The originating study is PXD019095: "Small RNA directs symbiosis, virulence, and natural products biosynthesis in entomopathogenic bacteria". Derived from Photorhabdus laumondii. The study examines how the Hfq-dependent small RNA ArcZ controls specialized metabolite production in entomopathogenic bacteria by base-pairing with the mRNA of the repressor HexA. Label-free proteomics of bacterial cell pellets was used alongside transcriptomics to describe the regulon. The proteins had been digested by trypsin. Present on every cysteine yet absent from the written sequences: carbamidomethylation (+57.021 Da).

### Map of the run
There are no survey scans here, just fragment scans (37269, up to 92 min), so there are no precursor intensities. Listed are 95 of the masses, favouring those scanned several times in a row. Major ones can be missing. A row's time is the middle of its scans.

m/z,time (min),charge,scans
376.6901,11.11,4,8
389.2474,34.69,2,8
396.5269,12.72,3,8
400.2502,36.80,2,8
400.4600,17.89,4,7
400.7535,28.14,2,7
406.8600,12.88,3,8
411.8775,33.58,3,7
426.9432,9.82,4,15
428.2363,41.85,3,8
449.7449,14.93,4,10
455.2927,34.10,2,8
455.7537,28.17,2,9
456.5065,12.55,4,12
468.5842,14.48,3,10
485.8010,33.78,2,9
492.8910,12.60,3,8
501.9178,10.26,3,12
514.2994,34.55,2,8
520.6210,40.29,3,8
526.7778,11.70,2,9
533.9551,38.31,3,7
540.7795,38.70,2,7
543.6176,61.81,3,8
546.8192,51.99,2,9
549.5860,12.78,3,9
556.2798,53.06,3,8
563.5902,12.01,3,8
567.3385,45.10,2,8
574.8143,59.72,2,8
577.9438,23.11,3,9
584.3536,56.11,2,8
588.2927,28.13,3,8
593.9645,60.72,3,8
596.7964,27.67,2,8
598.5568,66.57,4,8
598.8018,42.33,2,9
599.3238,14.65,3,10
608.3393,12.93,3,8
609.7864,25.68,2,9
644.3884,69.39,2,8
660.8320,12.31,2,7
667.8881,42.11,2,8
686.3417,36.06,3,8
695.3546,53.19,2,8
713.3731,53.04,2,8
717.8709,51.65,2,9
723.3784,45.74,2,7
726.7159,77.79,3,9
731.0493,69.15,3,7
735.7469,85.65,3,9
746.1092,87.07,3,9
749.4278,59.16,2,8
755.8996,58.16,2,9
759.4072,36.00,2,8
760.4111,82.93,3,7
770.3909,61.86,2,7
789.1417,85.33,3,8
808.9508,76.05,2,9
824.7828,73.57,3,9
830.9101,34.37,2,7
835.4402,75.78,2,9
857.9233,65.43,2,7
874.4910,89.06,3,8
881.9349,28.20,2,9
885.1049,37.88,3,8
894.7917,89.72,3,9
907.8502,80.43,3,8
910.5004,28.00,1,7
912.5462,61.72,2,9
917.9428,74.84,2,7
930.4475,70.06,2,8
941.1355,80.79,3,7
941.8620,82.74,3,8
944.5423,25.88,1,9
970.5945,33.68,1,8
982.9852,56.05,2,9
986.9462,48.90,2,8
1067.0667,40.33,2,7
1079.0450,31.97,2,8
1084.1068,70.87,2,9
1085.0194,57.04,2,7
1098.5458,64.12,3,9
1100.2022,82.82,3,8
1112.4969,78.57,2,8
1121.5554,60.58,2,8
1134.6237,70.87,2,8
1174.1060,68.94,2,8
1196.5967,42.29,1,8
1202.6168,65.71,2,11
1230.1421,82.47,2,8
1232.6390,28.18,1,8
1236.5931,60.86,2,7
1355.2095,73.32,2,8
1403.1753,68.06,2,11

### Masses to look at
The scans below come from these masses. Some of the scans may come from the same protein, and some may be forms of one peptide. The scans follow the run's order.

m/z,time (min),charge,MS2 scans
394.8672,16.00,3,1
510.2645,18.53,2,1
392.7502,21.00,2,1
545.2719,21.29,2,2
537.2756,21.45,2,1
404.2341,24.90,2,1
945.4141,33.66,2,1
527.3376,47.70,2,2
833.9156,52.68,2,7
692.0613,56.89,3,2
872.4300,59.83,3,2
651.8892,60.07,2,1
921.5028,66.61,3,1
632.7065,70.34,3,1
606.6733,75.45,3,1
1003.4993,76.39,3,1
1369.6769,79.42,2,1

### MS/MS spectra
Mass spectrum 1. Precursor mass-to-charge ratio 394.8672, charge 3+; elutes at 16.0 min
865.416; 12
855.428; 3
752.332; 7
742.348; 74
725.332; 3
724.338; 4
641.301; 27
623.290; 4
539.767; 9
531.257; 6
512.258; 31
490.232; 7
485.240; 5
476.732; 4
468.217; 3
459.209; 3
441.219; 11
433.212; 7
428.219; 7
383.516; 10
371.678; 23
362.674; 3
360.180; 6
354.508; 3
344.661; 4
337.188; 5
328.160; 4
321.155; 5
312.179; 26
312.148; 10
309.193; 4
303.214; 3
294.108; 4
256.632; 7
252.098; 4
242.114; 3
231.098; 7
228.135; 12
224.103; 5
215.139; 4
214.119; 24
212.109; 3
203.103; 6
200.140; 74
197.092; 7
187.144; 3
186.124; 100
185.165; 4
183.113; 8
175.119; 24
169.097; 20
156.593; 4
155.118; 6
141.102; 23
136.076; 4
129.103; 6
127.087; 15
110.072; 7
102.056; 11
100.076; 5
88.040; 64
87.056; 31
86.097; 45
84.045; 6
Explained peaks: 175.119 y1 | 312.179 y2 | 156.593 y2 2+ | 441.219 y3 | 512.258 y4 | 256.632 y4 2+ | 641.301 y5 | 321.155 y5 2+ | 371.678 y6 2+ | 855.428 y7 | 428.219 y7 2+ | 485.240 y8 2+ | 214.119 b2 | 328.160 b3 | 212.109 y3-H2O 2+ | 623.290 y5-H2O | 312.148 y5-H2O 2+ | 362.674 y6-H2O 2+ | 476.732 y8-NH3 2+ | 197.092 b2-NH3 | 87.056 a1 | 186.124 a2 | 187.144 internal-IT-CO | 200.140 internal-NI-CO | 203.103 internal-TE-CO | 215.139 internal-IT | 228.135 internal-NI | 231.098 internal-TE | 84.045 immonium E-H2O | 86.097 immonium L/I | 102.056 immonium E | 110.072 immonium H
Possible sequences:
1) NVNITEAEHR - 99%
From: P-type Zn(2+) transporter (GPY51_18975, A0A6L9JVT8)

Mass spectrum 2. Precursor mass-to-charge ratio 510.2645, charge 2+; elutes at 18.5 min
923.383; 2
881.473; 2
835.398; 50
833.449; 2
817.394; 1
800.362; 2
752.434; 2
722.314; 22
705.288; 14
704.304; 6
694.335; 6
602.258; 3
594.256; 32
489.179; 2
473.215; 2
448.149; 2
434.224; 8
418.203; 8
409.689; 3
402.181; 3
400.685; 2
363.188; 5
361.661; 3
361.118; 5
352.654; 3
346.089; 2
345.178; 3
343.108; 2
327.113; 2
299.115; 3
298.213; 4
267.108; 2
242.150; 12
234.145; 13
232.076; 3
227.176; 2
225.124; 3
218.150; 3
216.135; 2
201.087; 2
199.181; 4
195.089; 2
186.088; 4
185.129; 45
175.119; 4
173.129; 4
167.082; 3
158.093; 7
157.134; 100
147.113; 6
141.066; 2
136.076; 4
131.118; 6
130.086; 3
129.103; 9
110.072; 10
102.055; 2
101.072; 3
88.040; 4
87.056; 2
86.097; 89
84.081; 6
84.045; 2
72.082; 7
Explained peaks: 147.113 y1 | 234.145 y2 | 363.188 y3 | 434.224 y4 | 594.256 y5 | 722.314 y6 | 361.661 y6 2+ | 835.398 y7 | 418.203 y7 2+ | 185.129 b2 | 298.213 b3 | 129.103 y1-H2O | 130.086 y1-NH3 | 216.135 y2-H2O | 345.178 y3-H2O | 704.304 y6-H2O | 705.288 y6-NH3 | 352.654 y6-H2O 2+ | 817.394 y7-H2O | 409.689 y7-NH3 2+ | 157.134 a2 | 199.181 internal-IL-CO | 201.087 internal-AE | 227.176 internal-IL | 232.076 internal-CA | 242.150 internal-LQ | 343.108 internal-CAE-H2O | 361.118 internal-CAE | 402.181 internal-LQC | 448.149 internal-CAES | 473.215 internal-LQCA | 489.179 internal-QCAE | 84.045 immonium E-H2O | 84.081 immonium K-NH3 | 86.097 immonium L/I | 101.072 immonium Q | 102.055 immonium E
Possible sequences:
1) AILQCAESK - 99%
From: P-type Zn(2+) transporter (GPY51_18975, A0A6L9JVT8)

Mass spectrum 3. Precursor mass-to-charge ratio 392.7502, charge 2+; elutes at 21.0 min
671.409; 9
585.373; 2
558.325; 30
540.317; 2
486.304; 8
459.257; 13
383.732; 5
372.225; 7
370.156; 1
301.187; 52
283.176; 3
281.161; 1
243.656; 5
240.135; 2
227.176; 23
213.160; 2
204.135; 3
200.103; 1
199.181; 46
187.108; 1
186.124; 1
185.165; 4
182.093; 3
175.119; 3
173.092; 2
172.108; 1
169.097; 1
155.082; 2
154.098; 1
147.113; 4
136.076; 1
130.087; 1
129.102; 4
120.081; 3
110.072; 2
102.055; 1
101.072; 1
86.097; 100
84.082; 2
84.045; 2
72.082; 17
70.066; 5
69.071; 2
Explained peaks: 147.113 y1 | 204.135 y2 | 301.187 y3 | 372.225 y4 | 459.257 y5 | 558.325 y6 | 671.409 y7 | 227.176 b2 | 129.102 y1-H2O | 130.087 y1-NH3 | 186.124 y2-H2O | 187.108 y2-NH3 | 283.176 y3-H2O | 540.317 y6-H2O | 199.181 a2 | 155.082 internal-PG | 169.097 internal-AP | 185.165 internal-LV-CO | 213.160 internal-LV | 70.066 immonium P | 72.082 immonium V | 84.082 immonium K-NH3 | 86.097 immonium L/I
Possible sequences:
1) ILVSAPGK - 99%
From: P-type Zn(2+) transporter (GPY51_18975, A0A6L9JVT8)

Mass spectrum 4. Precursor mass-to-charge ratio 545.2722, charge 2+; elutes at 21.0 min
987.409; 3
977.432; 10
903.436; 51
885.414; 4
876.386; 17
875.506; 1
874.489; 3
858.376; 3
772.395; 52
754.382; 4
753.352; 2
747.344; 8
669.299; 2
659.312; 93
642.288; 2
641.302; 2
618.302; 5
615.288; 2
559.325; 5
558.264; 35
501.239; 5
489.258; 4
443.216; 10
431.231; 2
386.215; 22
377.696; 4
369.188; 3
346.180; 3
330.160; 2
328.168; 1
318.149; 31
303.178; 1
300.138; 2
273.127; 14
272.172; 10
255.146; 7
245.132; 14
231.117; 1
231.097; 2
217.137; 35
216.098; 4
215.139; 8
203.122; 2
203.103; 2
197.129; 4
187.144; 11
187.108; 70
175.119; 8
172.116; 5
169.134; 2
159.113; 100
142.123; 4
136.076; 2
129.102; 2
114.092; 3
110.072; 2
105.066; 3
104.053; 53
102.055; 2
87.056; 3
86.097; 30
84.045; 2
Explained peaks: 175.119 y1 | 272.172 y2 | 386.215 y3 | 501.239 y4 | 558.264 y5 | 659.312 y6 | 330.160 y6 2+ | 772.395 y7 | 903.436 y8 | 187.108 b2 | 318.149 b3 | 431.231 b4 | 255.146 y2-NH3 | 369.188 y3-NH3 | 641.302 y6-H2O | 642.288 y6-NH3 | 754.382 y7-H2O | 377.696 y7-H2O 2+ | 443.216 y8-H2O 2+ | 300.138 b3-H2O | 159.113 a2 | 187.144 internal-LT-CO | 197.129 internal-LT-H2O | 203.122 internal-VM-CO | 215.139 internal-LT | 217.137 internal-ML-CO | 231.117 internal-VM | 245.132 internal-ML | 328.168 internal-MLT-H2O | 346.180 internal-MLT | 86.097 immonium L/I | 87.056 immonium N | 104.053 immonium M
Possible sequences:
1) SVMLTGDNPR - 99%
From: P-type Zn(2+) transporter (GPY51_18975, A0A6L9JVT8)

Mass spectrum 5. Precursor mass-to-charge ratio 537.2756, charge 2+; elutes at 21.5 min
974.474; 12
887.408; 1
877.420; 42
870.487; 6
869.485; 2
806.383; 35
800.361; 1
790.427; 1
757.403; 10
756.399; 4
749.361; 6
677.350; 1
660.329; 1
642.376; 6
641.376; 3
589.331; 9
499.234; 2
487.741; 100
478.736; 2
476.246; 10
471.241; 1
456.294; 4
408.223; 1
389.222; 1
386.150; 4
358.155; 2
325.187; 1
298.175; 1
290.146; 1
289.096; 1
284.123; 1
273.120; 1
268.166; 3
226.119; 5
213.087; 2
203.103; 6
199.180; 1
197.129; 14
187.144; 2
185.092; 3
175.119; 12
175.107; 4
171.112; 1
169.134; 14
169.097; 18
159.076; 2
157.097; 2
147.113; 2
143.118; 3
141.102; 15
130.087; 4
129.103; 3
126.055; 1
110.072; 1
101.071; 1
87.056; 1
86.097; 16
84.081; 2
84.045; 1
Explained peaks: 175.119 y1 | 290.146 y2 | 476.246 y4 | 589.331 y5 | 749.361 y6 | 806.383 y7 | 877.420 y8 | 974.474 y9 | 487.741 y9 2+ | 197.129 b2 | 268.166 b3 | 325.187 b4 | 273.120 y2-NH3 | 478.736 y9-H2O 2+ | 169.134 a2 | 141.102 internal-PA-CO | 169.097 internal-PA | 226.119 internal-PAG | 289.096 internal-AGC | 386.150 internal-PAGC | 499.234 internal-PAGCL | 86.097 immonium L/I
Possible sequences:
1) VPAGCLSVDR - 99%
From: P-type Zn(2+) transporter (GPY51_18975, A0A6L9JVT8)

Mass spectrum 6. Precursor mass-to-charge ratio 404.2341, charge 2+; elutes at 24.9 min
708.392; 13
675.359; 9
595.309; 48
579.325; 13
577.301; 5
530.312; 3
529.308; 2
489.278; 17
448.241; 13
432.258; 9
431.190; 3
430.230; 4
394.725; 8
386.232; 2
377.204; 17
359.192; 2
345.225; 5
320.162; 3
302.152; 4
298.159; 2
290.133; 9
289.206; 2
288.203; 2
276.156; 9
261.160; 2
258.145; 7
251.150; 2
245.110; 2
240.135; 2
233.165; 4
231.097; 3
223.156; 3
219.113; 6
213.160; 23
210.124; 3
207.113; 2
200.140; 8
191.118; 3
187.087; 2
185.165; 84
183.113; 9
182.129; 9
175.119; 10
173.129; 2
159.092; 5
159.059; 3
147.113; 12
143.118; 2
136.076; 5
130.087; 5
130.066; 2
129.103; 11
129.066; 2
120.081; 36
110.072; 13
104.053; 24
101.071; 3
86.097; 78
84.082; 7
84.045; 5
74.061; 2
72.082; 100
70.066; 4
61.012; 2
Explained peaks: 147.113 y1 | 276.156 y2 | 377.204 y3 | 448.241 y4 | 595.309 y5 | 298.159 y5 2+ | 708.392 y6 | 213.160 b2 | 129.103 y1-H2O | 130.087 y1-NH3 | 258.145 y2-H2O | 359.192 y3-H2O | 430.230 y4-H2O | 577.301 y5-H2O | 185.165 a2 | 191.118 internal-FA-CO | 219.113 internal-FA | 231.097 internal-TE | 233.165 internal-LF-CO | 261.160 internal-LF | 302.152 internal-FAT-H2O | 320.162 internal-FAT | 72.082 immonium V | 74.061 immonium T | 84.045 immonium E-H2O | 84.082 immonium K-NH3 | 86.097 immonium L/I | 120.081 immonium F
Possible sequences:
1) VLFATEK - 99%
From: P-type Zn(2+) transporter (GPY51_18975, A0A6L9JVT8)

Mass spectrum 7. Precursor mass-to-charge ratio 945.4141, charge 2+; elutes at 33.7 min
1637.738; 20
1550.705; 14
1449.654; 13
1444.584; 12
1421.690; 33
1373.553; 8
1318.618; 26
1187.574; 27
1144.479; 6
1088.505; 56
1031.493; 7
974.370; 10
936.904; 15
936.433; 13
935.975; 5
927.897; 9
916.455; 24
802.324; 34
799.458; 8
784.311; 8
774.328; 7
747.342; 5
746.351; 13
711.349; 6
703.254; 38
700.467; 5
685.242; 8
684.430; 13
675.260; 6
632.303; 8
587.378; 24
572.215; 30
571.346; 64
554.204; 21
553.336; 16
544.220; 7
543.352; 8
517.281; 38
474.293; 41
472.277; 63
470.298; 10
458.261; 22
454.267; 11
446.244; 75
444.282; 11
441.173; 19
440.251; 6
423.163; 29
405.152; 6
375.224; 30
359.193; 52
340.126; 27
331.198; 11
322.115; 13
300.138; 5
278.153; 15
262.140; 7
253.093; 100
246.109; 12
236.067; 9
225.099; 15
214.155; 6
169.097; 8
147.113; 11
Explained peaks: 147.113 y1 | 278.153 y2 | 446.244 y4 | 517.281 y5 | 632.303 y6 | 746.351 y7 | 916.455 y9 | 1031.493 y10 | 1088.505 y11 | 1187.574 y12 | 1318.618 y13 | 1449.654 y14 | 1550.705 y15 | 1637.738 y16 | 253.093 b2 | 340.126 b3 | 441.173 b4 | 572.215 b5 | 703.254 b6 | 802.324 b7 | 974.370 b9 | 1144.479 b11 | 1373.553 b13 | 1444.584 b14 | 322.115 b3-H2O | 423.163 b4-H2O | 554.204 b5-H2O | 685.242 b6-H2O | 784.311 b7-H2O | 225.099 a2 | 544.220 a5 | 675.260 a6 | 774.328 a7 | 936.904 parent-NH3 2+ | 169.097 internal-AP | 300.138 internal-PAM | 747.342 y7 13C
Possible sequences:
1) DHSTMMVGDGINDAPAMK - 99%
From: P-type Zn(2+) transporter (GPY51_18975, A0A6L9JVT8)

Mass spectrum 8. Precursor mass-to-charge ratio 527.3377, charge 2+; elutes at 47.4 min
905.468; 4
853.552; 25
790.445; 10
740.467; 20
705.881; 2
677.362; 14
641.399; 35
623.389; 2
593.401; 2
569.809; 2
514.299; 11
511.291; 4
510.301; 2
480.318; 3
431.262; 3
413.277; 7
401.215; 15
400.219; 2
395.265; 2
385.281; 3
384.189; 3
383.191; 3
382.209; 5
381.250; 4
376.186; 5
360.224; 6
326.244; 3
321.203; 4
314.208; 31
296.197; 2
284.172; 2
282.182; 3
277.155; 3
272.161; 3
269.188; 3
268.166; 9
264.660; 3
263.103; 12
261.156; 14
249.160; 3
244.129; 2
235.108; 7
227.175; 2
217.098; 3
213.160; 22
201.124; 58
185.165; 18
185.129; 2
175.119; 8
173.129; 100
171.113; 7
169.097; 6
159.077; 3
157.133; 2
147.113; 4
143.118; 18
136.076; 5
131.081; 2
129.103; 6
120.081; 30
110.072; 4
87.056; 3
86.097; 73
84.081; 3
Explained peaks: 147.113 y1 | 261.156 y2 | 360.224 y3 | 431.262 y4 | 264.660 y5 2+ | 641.399 y6 | 321.203 y6 2+ | 740.467 y7 | 853.552 y8 | 201.124 b2 | 314.208 b3 | 413.277 b4 | 129.103 y1-H2O | 244.129 y2-NH3 | 511.291 y5-NH3 | 296.197 b3-H2O | 395.265 b4-H2O | 173.129 a2 | 385.281 a4 | 143.118 internal-AV-CO | 169.097 internal-PA | 171.113 internal-AV | 185.165 internal-LV-CO | 213.160 internal-LV | 227.175 internal-IL | 268.166 internal-PAV | 282.182 internal-LPA | 326.244 internal-ILV | 381.250 internal-VLPA | 382.209 internal-PAVN | 84.081 immonium K-NH3 | 86.097 immonium L/I | 87.056 immonium N
Possible sequences:
1) SILVLPAVNK - 99%
From: Lipoprotein (GPY51_09305, A0A6L9JIQ6)

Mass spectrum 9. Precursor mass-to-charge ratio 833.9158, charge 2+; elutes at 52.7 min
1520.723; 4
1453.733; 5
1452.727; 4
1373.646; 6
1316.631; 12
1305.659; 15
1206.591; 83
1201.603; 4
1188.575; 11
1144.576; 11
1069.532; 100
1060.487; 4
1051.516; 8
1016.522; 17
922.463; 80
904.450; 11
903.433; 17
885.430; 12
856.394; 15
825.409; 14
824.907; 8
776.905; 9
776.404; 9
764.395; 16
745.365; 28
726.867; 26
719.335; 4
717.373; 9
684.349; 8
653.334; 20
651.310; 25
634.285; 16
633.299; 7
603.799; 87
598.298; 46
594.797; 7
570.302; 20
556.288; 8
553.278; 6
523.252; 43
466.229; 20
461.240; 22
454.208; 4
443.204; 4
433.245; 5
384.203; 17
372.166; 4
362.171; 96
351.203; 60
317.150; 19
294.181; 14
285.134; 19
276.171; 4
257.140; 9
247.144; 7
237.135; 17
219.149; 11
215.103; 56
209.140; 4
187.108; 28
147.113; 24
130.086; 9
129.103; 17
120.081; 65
Explained peaks: none
Possible sequences: unassigned

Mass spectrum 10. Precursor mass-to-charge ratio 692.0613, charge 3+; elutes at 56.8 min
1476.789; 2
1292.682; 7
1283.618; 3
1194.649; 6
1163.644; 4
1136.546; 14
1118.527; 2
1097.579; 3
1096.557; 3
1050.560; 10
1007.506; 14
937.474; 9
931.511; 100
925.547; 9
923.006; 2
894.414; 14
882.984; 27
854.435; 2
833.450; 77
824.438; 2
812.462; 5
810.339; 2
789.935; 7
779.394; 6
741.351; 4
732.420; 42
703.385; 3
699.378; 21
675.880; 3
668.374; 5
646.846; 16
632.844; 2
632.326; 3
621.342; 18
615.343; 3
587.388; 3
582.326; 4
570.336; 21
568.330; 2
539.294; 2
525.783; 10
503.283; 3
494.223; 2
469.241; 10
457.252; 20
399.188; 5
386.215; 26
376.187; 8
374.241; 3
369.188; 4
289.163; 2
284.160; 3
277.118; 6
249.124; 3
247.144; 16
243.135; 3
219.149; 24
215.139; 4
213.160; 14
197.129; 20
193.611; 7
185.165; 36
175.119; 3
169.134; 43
Explained peaks: 175.119 y1 | 289.163 y3 | 386.215 y4 | 193.611 y4 2+ | 457.252 y5 | 570.336 y6 | 699.378 y7 | 812.462 y8 | 925.547 y9 | 1194.649 y12 | 675.880 y13 2+ | 732.420 y14 2+ | 789.935 y15 2+ | 833.450 y16 2+ | 882.984 y17 2+ | 931.511 y18 2+ | 621.342 y18 3+ | 213.160 b2 | 369.188 y4-NH3 | 824.438 y16-H2O 2+ | 185.165 a2 | 169.134 internal-VP-CO | 197.129 internal-VP | 215.139 internal-IE-CO | 243.135 internal-IE | 284.160 internal-PVS | 399.188 internal-PVSD | 668.374 internal-PVSDLR
Possible sequences:
1) IVPVSDLRPGDIIEIAPGGR - 99%
From: P-type Zn(2+) transporter (GPY51_18975, A0A6L9JVT8)

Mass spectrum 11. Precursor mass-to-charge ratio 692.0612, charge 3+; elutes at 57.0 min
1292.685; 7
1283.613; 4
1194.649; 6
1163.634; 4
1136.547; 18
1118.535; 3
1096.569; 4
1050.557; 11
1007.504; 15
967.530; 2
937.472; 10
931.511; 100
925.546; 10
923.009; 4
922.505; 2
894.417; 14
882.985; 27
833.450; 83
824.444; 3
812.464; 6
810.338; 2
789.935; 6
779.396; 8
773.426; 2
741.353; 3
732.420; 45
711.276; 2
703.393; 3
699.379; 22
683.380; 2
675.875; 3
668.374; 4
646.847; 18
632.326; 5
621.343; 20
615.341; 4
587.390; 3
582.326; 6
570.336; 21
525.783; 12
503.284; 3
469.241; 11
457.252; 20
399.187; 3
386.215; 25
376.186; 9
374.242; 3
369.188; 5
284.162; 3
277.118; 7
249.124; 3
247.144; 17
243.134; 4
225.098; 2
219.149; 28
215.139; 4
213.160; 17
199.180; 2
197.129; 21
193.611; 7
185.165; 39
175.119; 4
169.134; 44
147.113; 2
Same precursor as scan 10 and at about the same time. Recurring here: scan 10's y12, y13 2+, y14 2+, y15 2+, y16 2+, y17 2+, y18 2+ and y18 3+.
Explained peaks: 175.119 y1 | 386.215 y4 | 193.611 y4 2+ | 457.252 y5 | 570.336 y6 | 699.379 y7 | 812.464 y8 | 925.546 y9 | 1194.649 y12 | 675.875 y13 2+ | 732.420 y14 2+ | 789.935 y15 2+ | 833.450 y16 2+ | 882.985 y17 2+ | 931.511 y18 2+ | 621.343 y18 3+ | 213.160 b2 | 369.188 y4-NH3 | 824.444 y16-H2O 2+ | 922.505 y18-H2O 2+ | 185.165 a2 | 169.134 internal-VP-CO | 197.129 internal-VP | 215.139 internal-IE-CO | 243.134 internal-IE | 284.162 internal-PVS | 399.187 internal-PVSD | 668.374 internal-PVSDLR | 923.009 y18-H2O 2+ 13C
Possible sequences:
1) IVPVSDLRPGDIIEIAPGGR - 99%
From: P-type Zn(2+) transporter (GPY51_18975, A0A6L9JVT8)

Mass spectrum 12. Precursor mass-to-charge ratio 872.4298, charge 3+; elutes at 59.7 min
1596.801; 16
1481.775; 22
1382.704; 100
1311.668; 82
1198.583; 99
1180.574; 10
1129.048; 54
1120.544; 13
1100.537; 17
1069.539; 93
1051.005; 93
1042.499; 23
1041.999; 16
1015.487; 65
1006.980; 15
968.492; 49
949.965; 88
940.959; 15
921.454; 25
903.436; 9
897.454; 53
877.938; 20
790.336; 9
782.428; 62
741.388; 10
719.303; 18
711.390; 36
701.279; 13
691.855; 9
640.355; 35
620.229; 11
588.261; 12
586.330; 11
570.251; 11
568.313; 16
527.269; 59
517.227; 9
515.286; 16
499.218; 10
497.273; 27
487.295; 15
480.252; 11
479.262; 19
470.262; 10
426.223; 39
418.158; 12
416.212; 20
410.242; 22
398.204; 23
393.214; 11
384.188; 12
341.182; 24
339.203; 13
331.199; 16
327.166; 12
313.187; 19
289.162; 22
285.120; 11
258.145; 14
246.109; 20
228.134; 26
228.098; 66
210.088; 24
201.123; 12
Explained peaks: 289.162 y2 | 426.223 y3 | 527.269 y4 | 640.355 y5 | 711.390 y6 | 782.428 y7 | 897.454 y8 | 968.492 y9 | 1069.539 y10 | 1198.583 y11 | 1311.668 y12 | 1382.704 y13 | 691.855 y13 2+ | 1481.775 y14 | 741.388 y14 2+ | 1596.801 y15 | 877.938 y17 2+ | 921.454 y18 2+ | 949.965 y19 2+ | 1015.487 y20 2+ | 1051.005 y21 2+ | 1100.537 y22 2+ | 1129.048 y23 2+ | 246.109 b3 | 416.212 b5 | 515.286 b6 | 1180.574 y11-H2O | 940.959 y19-H2O 2+ | 1006.980 y20-NH3 2+ | 1041.999 y21-H2O 2+ | 1042.499 y21-NH3 2+ | 1120.544 y23-NH3 2+ | 228.098 b3-H2O | 341.182 b4-H2O | 398.204 b5-H2O | 497.273 b6-H2O | 568.313 b7-H2O | 487.295 a6 | 201.123 internal-SI | 228.134 internal-GVA | 258.145 internal-SIG
Possible sequences:
1) ASSIGVAMGSGTDVALETADAALTHNR - 99%
From: P-type Zn(2+) transporter (GPY51_18975, A0A6L9JVT8)

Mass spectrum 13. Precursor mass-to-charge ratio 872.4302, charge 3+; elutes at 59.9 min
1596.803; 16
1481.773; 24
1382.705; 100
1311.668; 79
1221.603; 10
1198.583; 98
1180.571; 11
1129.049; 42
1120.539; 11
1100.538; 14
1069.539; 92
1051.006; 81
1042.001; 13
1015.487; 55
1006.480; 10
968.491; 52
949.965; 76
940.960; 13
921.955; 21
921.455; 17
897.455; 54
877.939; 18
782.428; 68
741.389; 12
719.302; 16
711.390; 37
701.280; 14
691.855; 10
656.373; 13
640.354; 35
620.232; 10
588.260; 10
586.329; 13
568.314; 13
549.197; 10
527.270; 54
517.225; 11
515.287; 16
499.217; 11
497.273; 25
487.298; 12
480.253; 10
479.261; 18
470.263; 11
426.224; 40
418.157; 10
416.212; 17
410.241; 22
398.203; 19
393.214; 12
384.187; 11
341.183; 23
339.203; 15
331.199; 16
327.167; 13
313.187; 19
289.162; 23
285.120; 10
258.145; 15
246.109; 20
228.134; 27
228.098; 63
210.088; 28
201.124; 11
Same precursor as scan 12 and at about the same time. Recurring here: scan 12's y15, y17 2+, y18 2+, y19 2+, y20 2+, y21 2+, y22 2+ and y23 2+.
Explained peaks: 289.162 y2 | 426.224 y3 | 527.270 y4 | 640.354 y5 | 711.390 y6 | 782.428 y7 | 897.455 y8 | 968.491 y9 | 1069.539 y10 | 1198.583 y11 | 1311.668 y12 | 1382.705 y13 | 691.855 y13 2+ | 1481.773 y14 | 741.389 y14 2+ | 1596.803 y15 | 877.939 y17 2+ | 921.455 y18 2+ | 949.965 y19 2+ | 1015.487 y20 2+ | 1051.006 y21 2+ | 1100.538 y22 2+ | 1129.049 y23 2+ | 246.109 b3 | 416.212 b5 | 515.287 b6 | 1180.571 y11-H2O | 940.960 y19-H2O 2+ | 1006.480 y20-H2O 2+ | 1042.001 y21-H2O 2+ | 1120.539 y23-NH3 2+ | 228.098 b3-H2O | 341.183 b4-H2O | 398.203 b5-H2O | 497.273 b6-H2O | 568.314 b7-H2O | 201.124 internal-SI | 228.134 internal-GVA | 258.145 internal-SIG | 921.955 y18 2+ 13C
Possible sequences:
1) ASSIGVAMGSGTDVALETADAALTHNR - 99%
From: P-type Zn(2+) transporter (GPY51_18975, A0A6L9JVT8)

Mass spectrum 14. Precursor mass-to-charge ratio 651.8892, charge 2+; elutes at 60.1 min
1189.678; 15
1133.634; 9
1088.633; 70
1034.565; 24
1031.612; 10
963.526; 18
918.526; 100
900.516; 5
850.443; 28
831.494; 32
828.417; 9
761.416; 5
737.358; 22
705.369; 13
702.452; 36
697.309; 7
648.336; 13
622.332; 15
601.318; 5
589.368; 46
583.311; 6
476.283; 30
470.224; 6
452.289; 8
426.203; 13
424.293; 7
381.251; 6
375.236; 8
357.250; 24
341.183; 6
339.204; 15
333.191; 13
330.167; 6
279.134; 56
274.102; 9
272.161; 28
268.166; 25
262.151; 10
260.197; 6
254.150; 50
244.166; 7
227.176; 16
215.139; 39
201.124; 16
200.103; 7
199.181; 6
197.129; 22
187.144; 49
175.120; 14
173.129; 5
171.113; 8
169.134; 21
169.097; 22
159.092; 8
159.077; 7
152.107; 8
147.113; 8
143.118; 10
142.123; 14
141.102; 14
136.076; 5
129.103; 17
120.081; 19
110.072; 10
Explained peaks: 175.120 y1 | 262.151 y2 | 375.236 y3 | 476.283 y4 | 589.368 y5 | 702.452 y6 | 831.494 y7 | 918.526 y8 | 1031.612 y9 | 1088.633 y10 | 1189.678 y11 | 215.139 b2 | 272.161 b3 | 601.318 b6 | 900.516 y8-H2O | 197.129 b2-H2O | 254.150 b3-H2O | 583.311 b6-H2O | 187.144 a2 | 244.166 a3 | 143.118 internal-GL-CO | 159.077 internal-TG | 171.113 internal-GL | 173.129 internal-LS-CO | 199.181 internal-II-CO | 201.124 internal-LS | 227.176 internal-II | 330.167 internal-LSE
Possible sequences:
1) LTGLSEIITLSR - 90%
From: P-type Zn(2+) transporter (GPY51_18975, A0A6L9JVT8)

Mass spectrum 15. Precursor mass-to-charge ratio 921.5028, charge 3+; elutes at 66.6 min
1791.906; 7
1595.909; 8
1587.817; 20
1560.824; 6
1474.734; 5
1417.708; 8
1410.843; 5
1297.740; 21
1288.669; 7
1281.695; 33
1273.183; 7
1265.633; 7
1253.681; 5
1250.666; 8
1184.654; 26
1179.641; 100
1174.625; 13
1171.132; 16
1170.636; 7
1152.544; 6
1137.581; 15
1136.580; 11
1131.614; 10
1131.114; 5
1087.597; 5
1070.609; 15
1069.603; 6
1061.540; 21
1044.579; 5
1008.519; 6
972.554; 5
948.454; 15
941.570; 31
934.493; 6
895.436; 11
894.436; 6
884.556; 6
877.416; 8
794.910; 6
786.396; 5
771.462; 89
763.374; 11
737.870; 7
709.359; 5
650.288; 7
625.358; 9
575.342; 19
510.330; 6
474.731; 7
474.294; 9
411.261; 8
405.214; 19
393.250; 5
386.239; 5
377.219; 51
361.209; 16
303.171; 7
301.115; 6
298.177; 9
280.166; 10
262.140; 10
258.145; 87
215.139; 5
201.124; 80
Explained peaks: 262.140 y2 | 361.209 y3 | 474.294 y4 | 575.342 y5 | 771.462 y7 | 386.239 y7 2+ | 884.556 y8 | 941.570 y9 | 1070.609 y10 | 1184.654 y11 | 1297.740 y12 | 1595.909 y15 | 1087.597 y21 2+ | 1131.114 y22 2+ | 1179.641 y23 2+ | 1281.695 y25 2+ | 201.124 b2 | 258.145 b3 | 405.214 b4 | 1170.636 y23-H2O 2+ | 1171.132 y23-NH3 2+ | 1273.183 y25-NH3 2+ | 1560.824 b16-H2O | 1136.580 b23-NH3 2+ | 377.219 a4 | 215.139 internal-TI | 280.166 internal-PVT-H2O | 298.177 internal-PVT | 301.115 internal-NEG | 411.261 internal-LPVT | 510.330 internal-PVTIV | 625.358 internal-PVTIVD | 1131.614 y22 2+ 13C
Possible sequences:
1) TVGFPSSSGPHLNAILNEGLPVTIVDK - 90%
From: Antitoxin Xre (xre, Q7N4I0)

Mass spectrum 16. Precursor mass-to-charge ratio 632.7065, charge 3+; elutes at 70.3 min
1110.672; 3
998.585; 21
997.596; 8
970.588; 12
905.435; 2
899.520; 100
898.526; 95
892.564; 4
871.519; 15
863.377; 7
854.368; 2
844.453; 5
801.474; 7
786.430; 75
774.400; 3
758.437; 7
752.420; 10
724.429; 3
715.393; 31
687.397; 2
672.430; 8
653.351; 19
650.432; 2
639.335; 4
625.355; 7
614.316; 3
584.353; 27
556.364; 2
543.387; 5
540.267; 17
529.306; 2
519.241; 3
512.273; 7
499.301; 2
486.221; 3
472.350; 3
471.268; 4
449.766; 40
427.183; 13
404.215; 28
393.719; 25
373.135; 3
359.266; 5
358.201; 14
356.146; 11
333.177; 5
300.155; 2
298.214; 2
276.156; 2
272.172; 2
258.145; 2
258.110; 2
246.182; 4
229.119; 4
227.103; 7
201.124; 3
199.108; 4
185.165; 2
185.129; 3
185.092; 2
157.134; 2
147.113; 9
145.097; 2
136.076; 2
Explained peaks: 147.113 y1 | 246.182 y2 | 359.266 y3 | 472.350 y4 | 543.387 y5 | 672.430 y6 | 801.474 y7 | 898.526 y8 | 449.766 y8 2+ | 997.596 y9 | 499.301 y9 2+ | 1110.672 y10 | 471.268 b5 | 584.353 b6 | 715.393 b7 | 358.201 b7 2+ | 786.430 b8 | 393.719 b8 2+ | 899.520 b9 | 998.585 b10 | 556.364 a6 | 687.397 a7 | 758.437 a8 | 871.519 a9 | 970.588 a10 | 157.134 internal-AL-CO | 185.129 internal-AL | 199.108 internal-PE-CO | 227.103 internal-PE | 258.145 internal-VSA | 298.214 internal-ALL | 356.146 internal-PEE | 427.183 internal-PEEA | 540.267 internal-PEEAL | 653.351 internal-PEEALL
Possible sequences:
1) RGVSALMALVPEEALLVK - 99%
From: P-type Zn(2+) transporter (GPY51_18975, A0A6L9JVT8)

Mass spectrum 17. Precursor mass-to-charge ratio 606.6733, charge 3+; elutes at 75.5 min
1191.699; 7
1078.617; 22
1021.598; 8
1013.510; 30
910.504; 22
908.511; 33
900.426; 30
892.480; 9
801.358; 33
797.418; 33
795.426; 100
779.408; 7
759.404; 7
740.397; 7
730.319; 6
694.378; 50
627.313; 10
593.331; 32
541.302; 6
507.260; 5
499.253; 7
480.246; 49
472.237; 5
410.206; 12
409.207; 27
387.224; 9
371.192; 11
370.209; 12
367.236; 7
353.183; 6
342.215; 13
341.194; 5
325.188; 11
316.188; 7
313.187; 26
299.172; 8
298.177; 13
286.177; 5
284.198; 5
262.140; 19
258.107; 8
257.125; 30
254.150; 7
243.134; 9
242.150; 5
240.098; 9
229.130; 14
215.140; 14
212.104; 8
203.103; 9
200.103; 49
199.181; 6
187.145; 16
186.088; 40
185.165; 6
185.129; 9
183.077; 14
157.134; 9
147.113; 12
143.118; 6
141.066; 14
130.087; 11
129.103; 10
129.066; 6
Explained peaks: 147.113 y1 | 262.140 y2 | 409.207 y3 | 480.246 y4 | 593.331 y5 | 694.378 y6 | 795.426 y7 | 908.511 y8 | 1021.598 y9 | 1078.617 y10 | 1191.699 y11 | 186.088 b3 | 257.125 b4 | 370.209 b5 | 499.253 b6 | 627.313 b7 | 740.397 b8 | 797.418 b9 | 910.504 b10 | 129.103 y1-H2O | 130.087 y1-NH3 | 779.408 b9-H2O | 229.130 a4 | 342.215 a5 | 129.066 internal-GA | 157.134 internal-AL-CO | 185.129 internal-AL | 187.145 internal-IT-CO | 200.103 internal-GAA | 203.103 internal-TT | 215.140 internal-IT | 240.098 internal-EQ-H2O | 242.150 internal-QL | 243.134 internal-LE | 258.107 internal-EQ | 284.198 internal-LGL | 286.177 internal-TIA | 298.177 internal-ITT-H2O | 299.172 internal-QLG | 313.187 internal-GAAL | 316.188 internal-ITT | 353.183 internal-LEQ-H2O | 371.192 internal-LEQ | 387.224 internal-TTIA | 410.206 y3 13C
Possible sequences:
1) GGAALEQLGLITTIAFDK - 99%
From: P-type Zn(2+) transporter (GPY51_18975, A0A6L9JVT8)

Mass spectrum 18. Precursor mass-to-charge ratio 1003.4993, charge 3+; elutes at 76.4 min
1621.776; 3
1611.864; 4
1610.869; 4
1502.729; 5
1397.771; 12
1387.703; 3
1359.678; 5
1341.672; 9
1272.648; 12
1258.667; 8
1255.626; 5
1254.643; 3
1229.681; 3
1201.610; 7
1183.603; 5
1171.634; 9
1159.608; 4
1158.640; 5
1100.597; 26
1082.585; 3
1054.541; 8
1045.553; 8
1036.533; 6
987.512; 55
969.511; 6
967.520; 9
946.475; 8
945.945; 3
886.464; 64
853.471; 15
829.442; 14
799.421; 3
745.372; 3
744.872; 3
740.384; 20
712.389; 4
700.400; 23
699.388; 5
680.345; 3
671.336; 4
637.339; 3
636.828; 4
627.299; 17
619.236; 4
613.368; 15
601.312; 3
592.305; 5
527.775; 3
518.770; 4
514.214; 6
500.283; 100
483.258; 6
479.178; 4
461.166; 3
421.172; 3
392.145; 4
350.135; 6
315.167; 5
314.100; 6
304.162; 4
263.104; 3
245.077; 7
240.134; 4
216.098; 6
Explained peaks: 304.162 y2 | 500.283 y4 | 613.368 y5 | 700.400 y6 | 829.442 y7 | 886.464 y8 | 987.512 y9 | 1100.597 y10 | 1171.634 y11 | 1258.667 y12 | 1387.703 y13 | 1502.729 y14 | 627.299 b6 | 740.384 b7 | 853.471 b8 | 967.520 b9 | 1054.541 b10 | 1201.610 b11 | 1272.648 b12 | 1359.678 b13 | 1621.776 b15 | 483.258 y4-NH3 | 1082.585 y10-H2O | 1036.533 b10-H2O | 1183.603 b11-H2O | 1254.643 b12-H2O | 1255.626 b12-NH3 | 1341.672 b13-H2O | 712.389 a7 | 245.077 internal-DE | 263.104 internal-FD | 315.167 internal-LNS | 350.135 internal-SFD | 392.145 internal-FDE | 421.172 internal-ASFD | 479.178 internal-SFDE | 514.214 internal-PTDAE
Possible sequences:
1) LPTDAELLNSFASFDESALTGESIPVER - 98%
From: P-type Zn(2+) transporter (GPY51_18975, A0A6L9JVT8)

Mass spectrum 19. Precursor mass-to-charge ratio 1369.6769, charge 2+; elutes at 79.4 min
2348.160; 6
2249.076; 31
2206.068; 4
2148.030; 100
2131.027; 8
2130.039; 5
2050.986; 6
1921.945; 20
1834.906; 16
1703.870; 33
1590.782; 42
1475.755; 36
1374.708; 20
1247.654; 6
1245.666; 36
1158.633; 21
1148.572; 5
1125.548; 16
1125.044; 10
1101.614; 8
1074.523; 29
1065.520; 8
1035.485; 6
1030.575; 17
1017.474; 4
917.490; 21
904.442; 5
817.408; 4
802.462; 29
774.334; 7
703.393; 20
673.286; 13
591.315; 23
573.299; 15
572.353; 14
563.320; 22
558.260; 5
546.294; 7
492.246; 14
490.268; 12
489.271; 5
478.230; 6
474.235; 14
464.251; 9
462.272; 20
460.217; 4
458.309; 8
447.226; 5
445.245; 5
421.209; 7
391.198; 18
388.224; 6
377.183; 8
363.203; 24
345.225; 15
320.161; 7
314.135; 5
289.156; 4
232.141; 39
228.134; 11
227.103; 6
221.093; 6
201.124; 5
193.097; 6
Explained peaks: 232.141 y2 | 345.225 y3 | 458.309 y4 | 572.353 y5 | 703.393 y6 | 802.462 y7 | 917.490 y8 | 1030.575 y9 | 1101.614 y10 | 1158.633 y11 | 1245.666 y12 | 1374.708 y13 | 1475.755 y14 | 1590.782 y15 | 1703.870 y16 | 1834.906 y17 | 1921.945 y18 | 2050.986 y19 | 2148.030 y20 | 1074.523 y20 2+ | 2249.076 y21 | 1125.044 y21 2+ | 2348.160 y22 | 228.134 b3 | 391.198 b4 | 490.268 b5 | 591.315 b6 | 817.408 b8 | 904.442 b9 | 1035.485 b10 | 1148.572 b11 | 2130.039 y20-H2O | 2131.027 y20-NH3 | 1065.520 y20-H2O 2+ | 573.299 b6-H2O | 1017.474 b10-H2O | 363.203 a4 | 462.272 a5 | 563.320 a6 | 193.097 internal-GY-CO | 201.124 internal-VT | 221.093 internal-GY | 227.103 internal-PE | 314.135 internal-PES | 320.161 internal-GYV | 421.209 internal-GYVT | 558.260 internal-PESML | 673.286 internal-PESMLD | 1125.548 y21 2+ 13C
Possible sequences:
1) GLGYVTPESMLDTESGALDVMNLIGR - 99%
From: Antitoxin Xre (xre, Q7N4I0)

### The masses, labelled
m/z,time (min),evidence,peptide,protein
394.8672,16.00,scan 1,NVNITEAEHR,P-type Zn(2+) transporter (A0A6L9JVT8)
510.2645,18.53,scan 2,AILQCAESK,P-type Zn(2+) transporter (A0A6L9JVT8)
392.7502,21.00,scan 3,ILVSAPGK,P-type Zn(2+) transporter (A0A6L9JVT8)
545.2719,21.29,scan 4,SVMLTGDNPR,P-type Zn(2+) transporter (A0A6L9JVT8)
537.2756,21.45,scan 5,VPAGCLSVDR,P-type Zn(2+) transporter (A0A6L9JVT8)
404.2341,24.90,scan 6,VLFATEK,P-type Zn(2+) transporter (A0A6L9JVT8)
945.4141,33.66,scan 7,DHSTMMVGDGINDAPAMK,P-type Zn(2+) transporter (A0A6L9JVT8)
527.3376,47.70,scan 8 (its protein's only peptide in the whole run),SILVLPAVNK,Lipoprotein (A0A6L9JIQ6) (rests on one peptide)
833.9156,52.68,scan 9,unassigned,-
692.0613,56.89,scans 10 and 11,IVPVSDLRPGDIIEIAPGGR,P-type Zn(2+) transporter (A0A6L9JVT8)
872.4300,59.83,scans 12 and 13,ASSIGVAMGSGTDVALETADAALTHNR,P-type Zn(2+) transporter (A0A6L9JVT8)
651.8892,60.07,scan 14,LTGLSEIITLSR,P-type Zn(2+) transporter (A0A6L9JVT8)
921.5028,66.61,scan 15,TVGFPSSSGPHLNAILNEGLPVTIVDK,xre
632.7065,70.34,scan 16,RGVSALMALVPEEALLVK,P-type Zn(2+) transporter (A0A6L9JVT8)
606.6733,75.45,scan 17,GGAALEQLGLITTIAFDK,P-type Zn(2+) transporter (A0A6L9JVT8)
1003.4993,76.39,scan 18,LPTDAELLNSFASFDESALTGESIPVER,P-type Zn(2+) transporter (A0A6L9JVT8)
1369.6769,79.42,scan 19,GLGYVTPESMLDTESGALDVMNLIGR,xre

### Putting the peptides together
- Scans 1, 2, 3, 4, 5, 6, 7, 10, 11, 12, 13, 14, 16, 17 and 18: 13 peptides of P-type Zn(2+) transporter (GPY51_18975, A0A6L9JVT8). These scans cover residues 103-109, 249-266, 272-319, 325-334, 443-460, 503-521, 538-545, 606-615 and 647-703 of its 761 residues.
- Scans 15 and 19: 2 peptides of Antitoxin Xre (xre, Q7N4I0). These scans cover residues 18-44 and 116-141 of its 148 residues.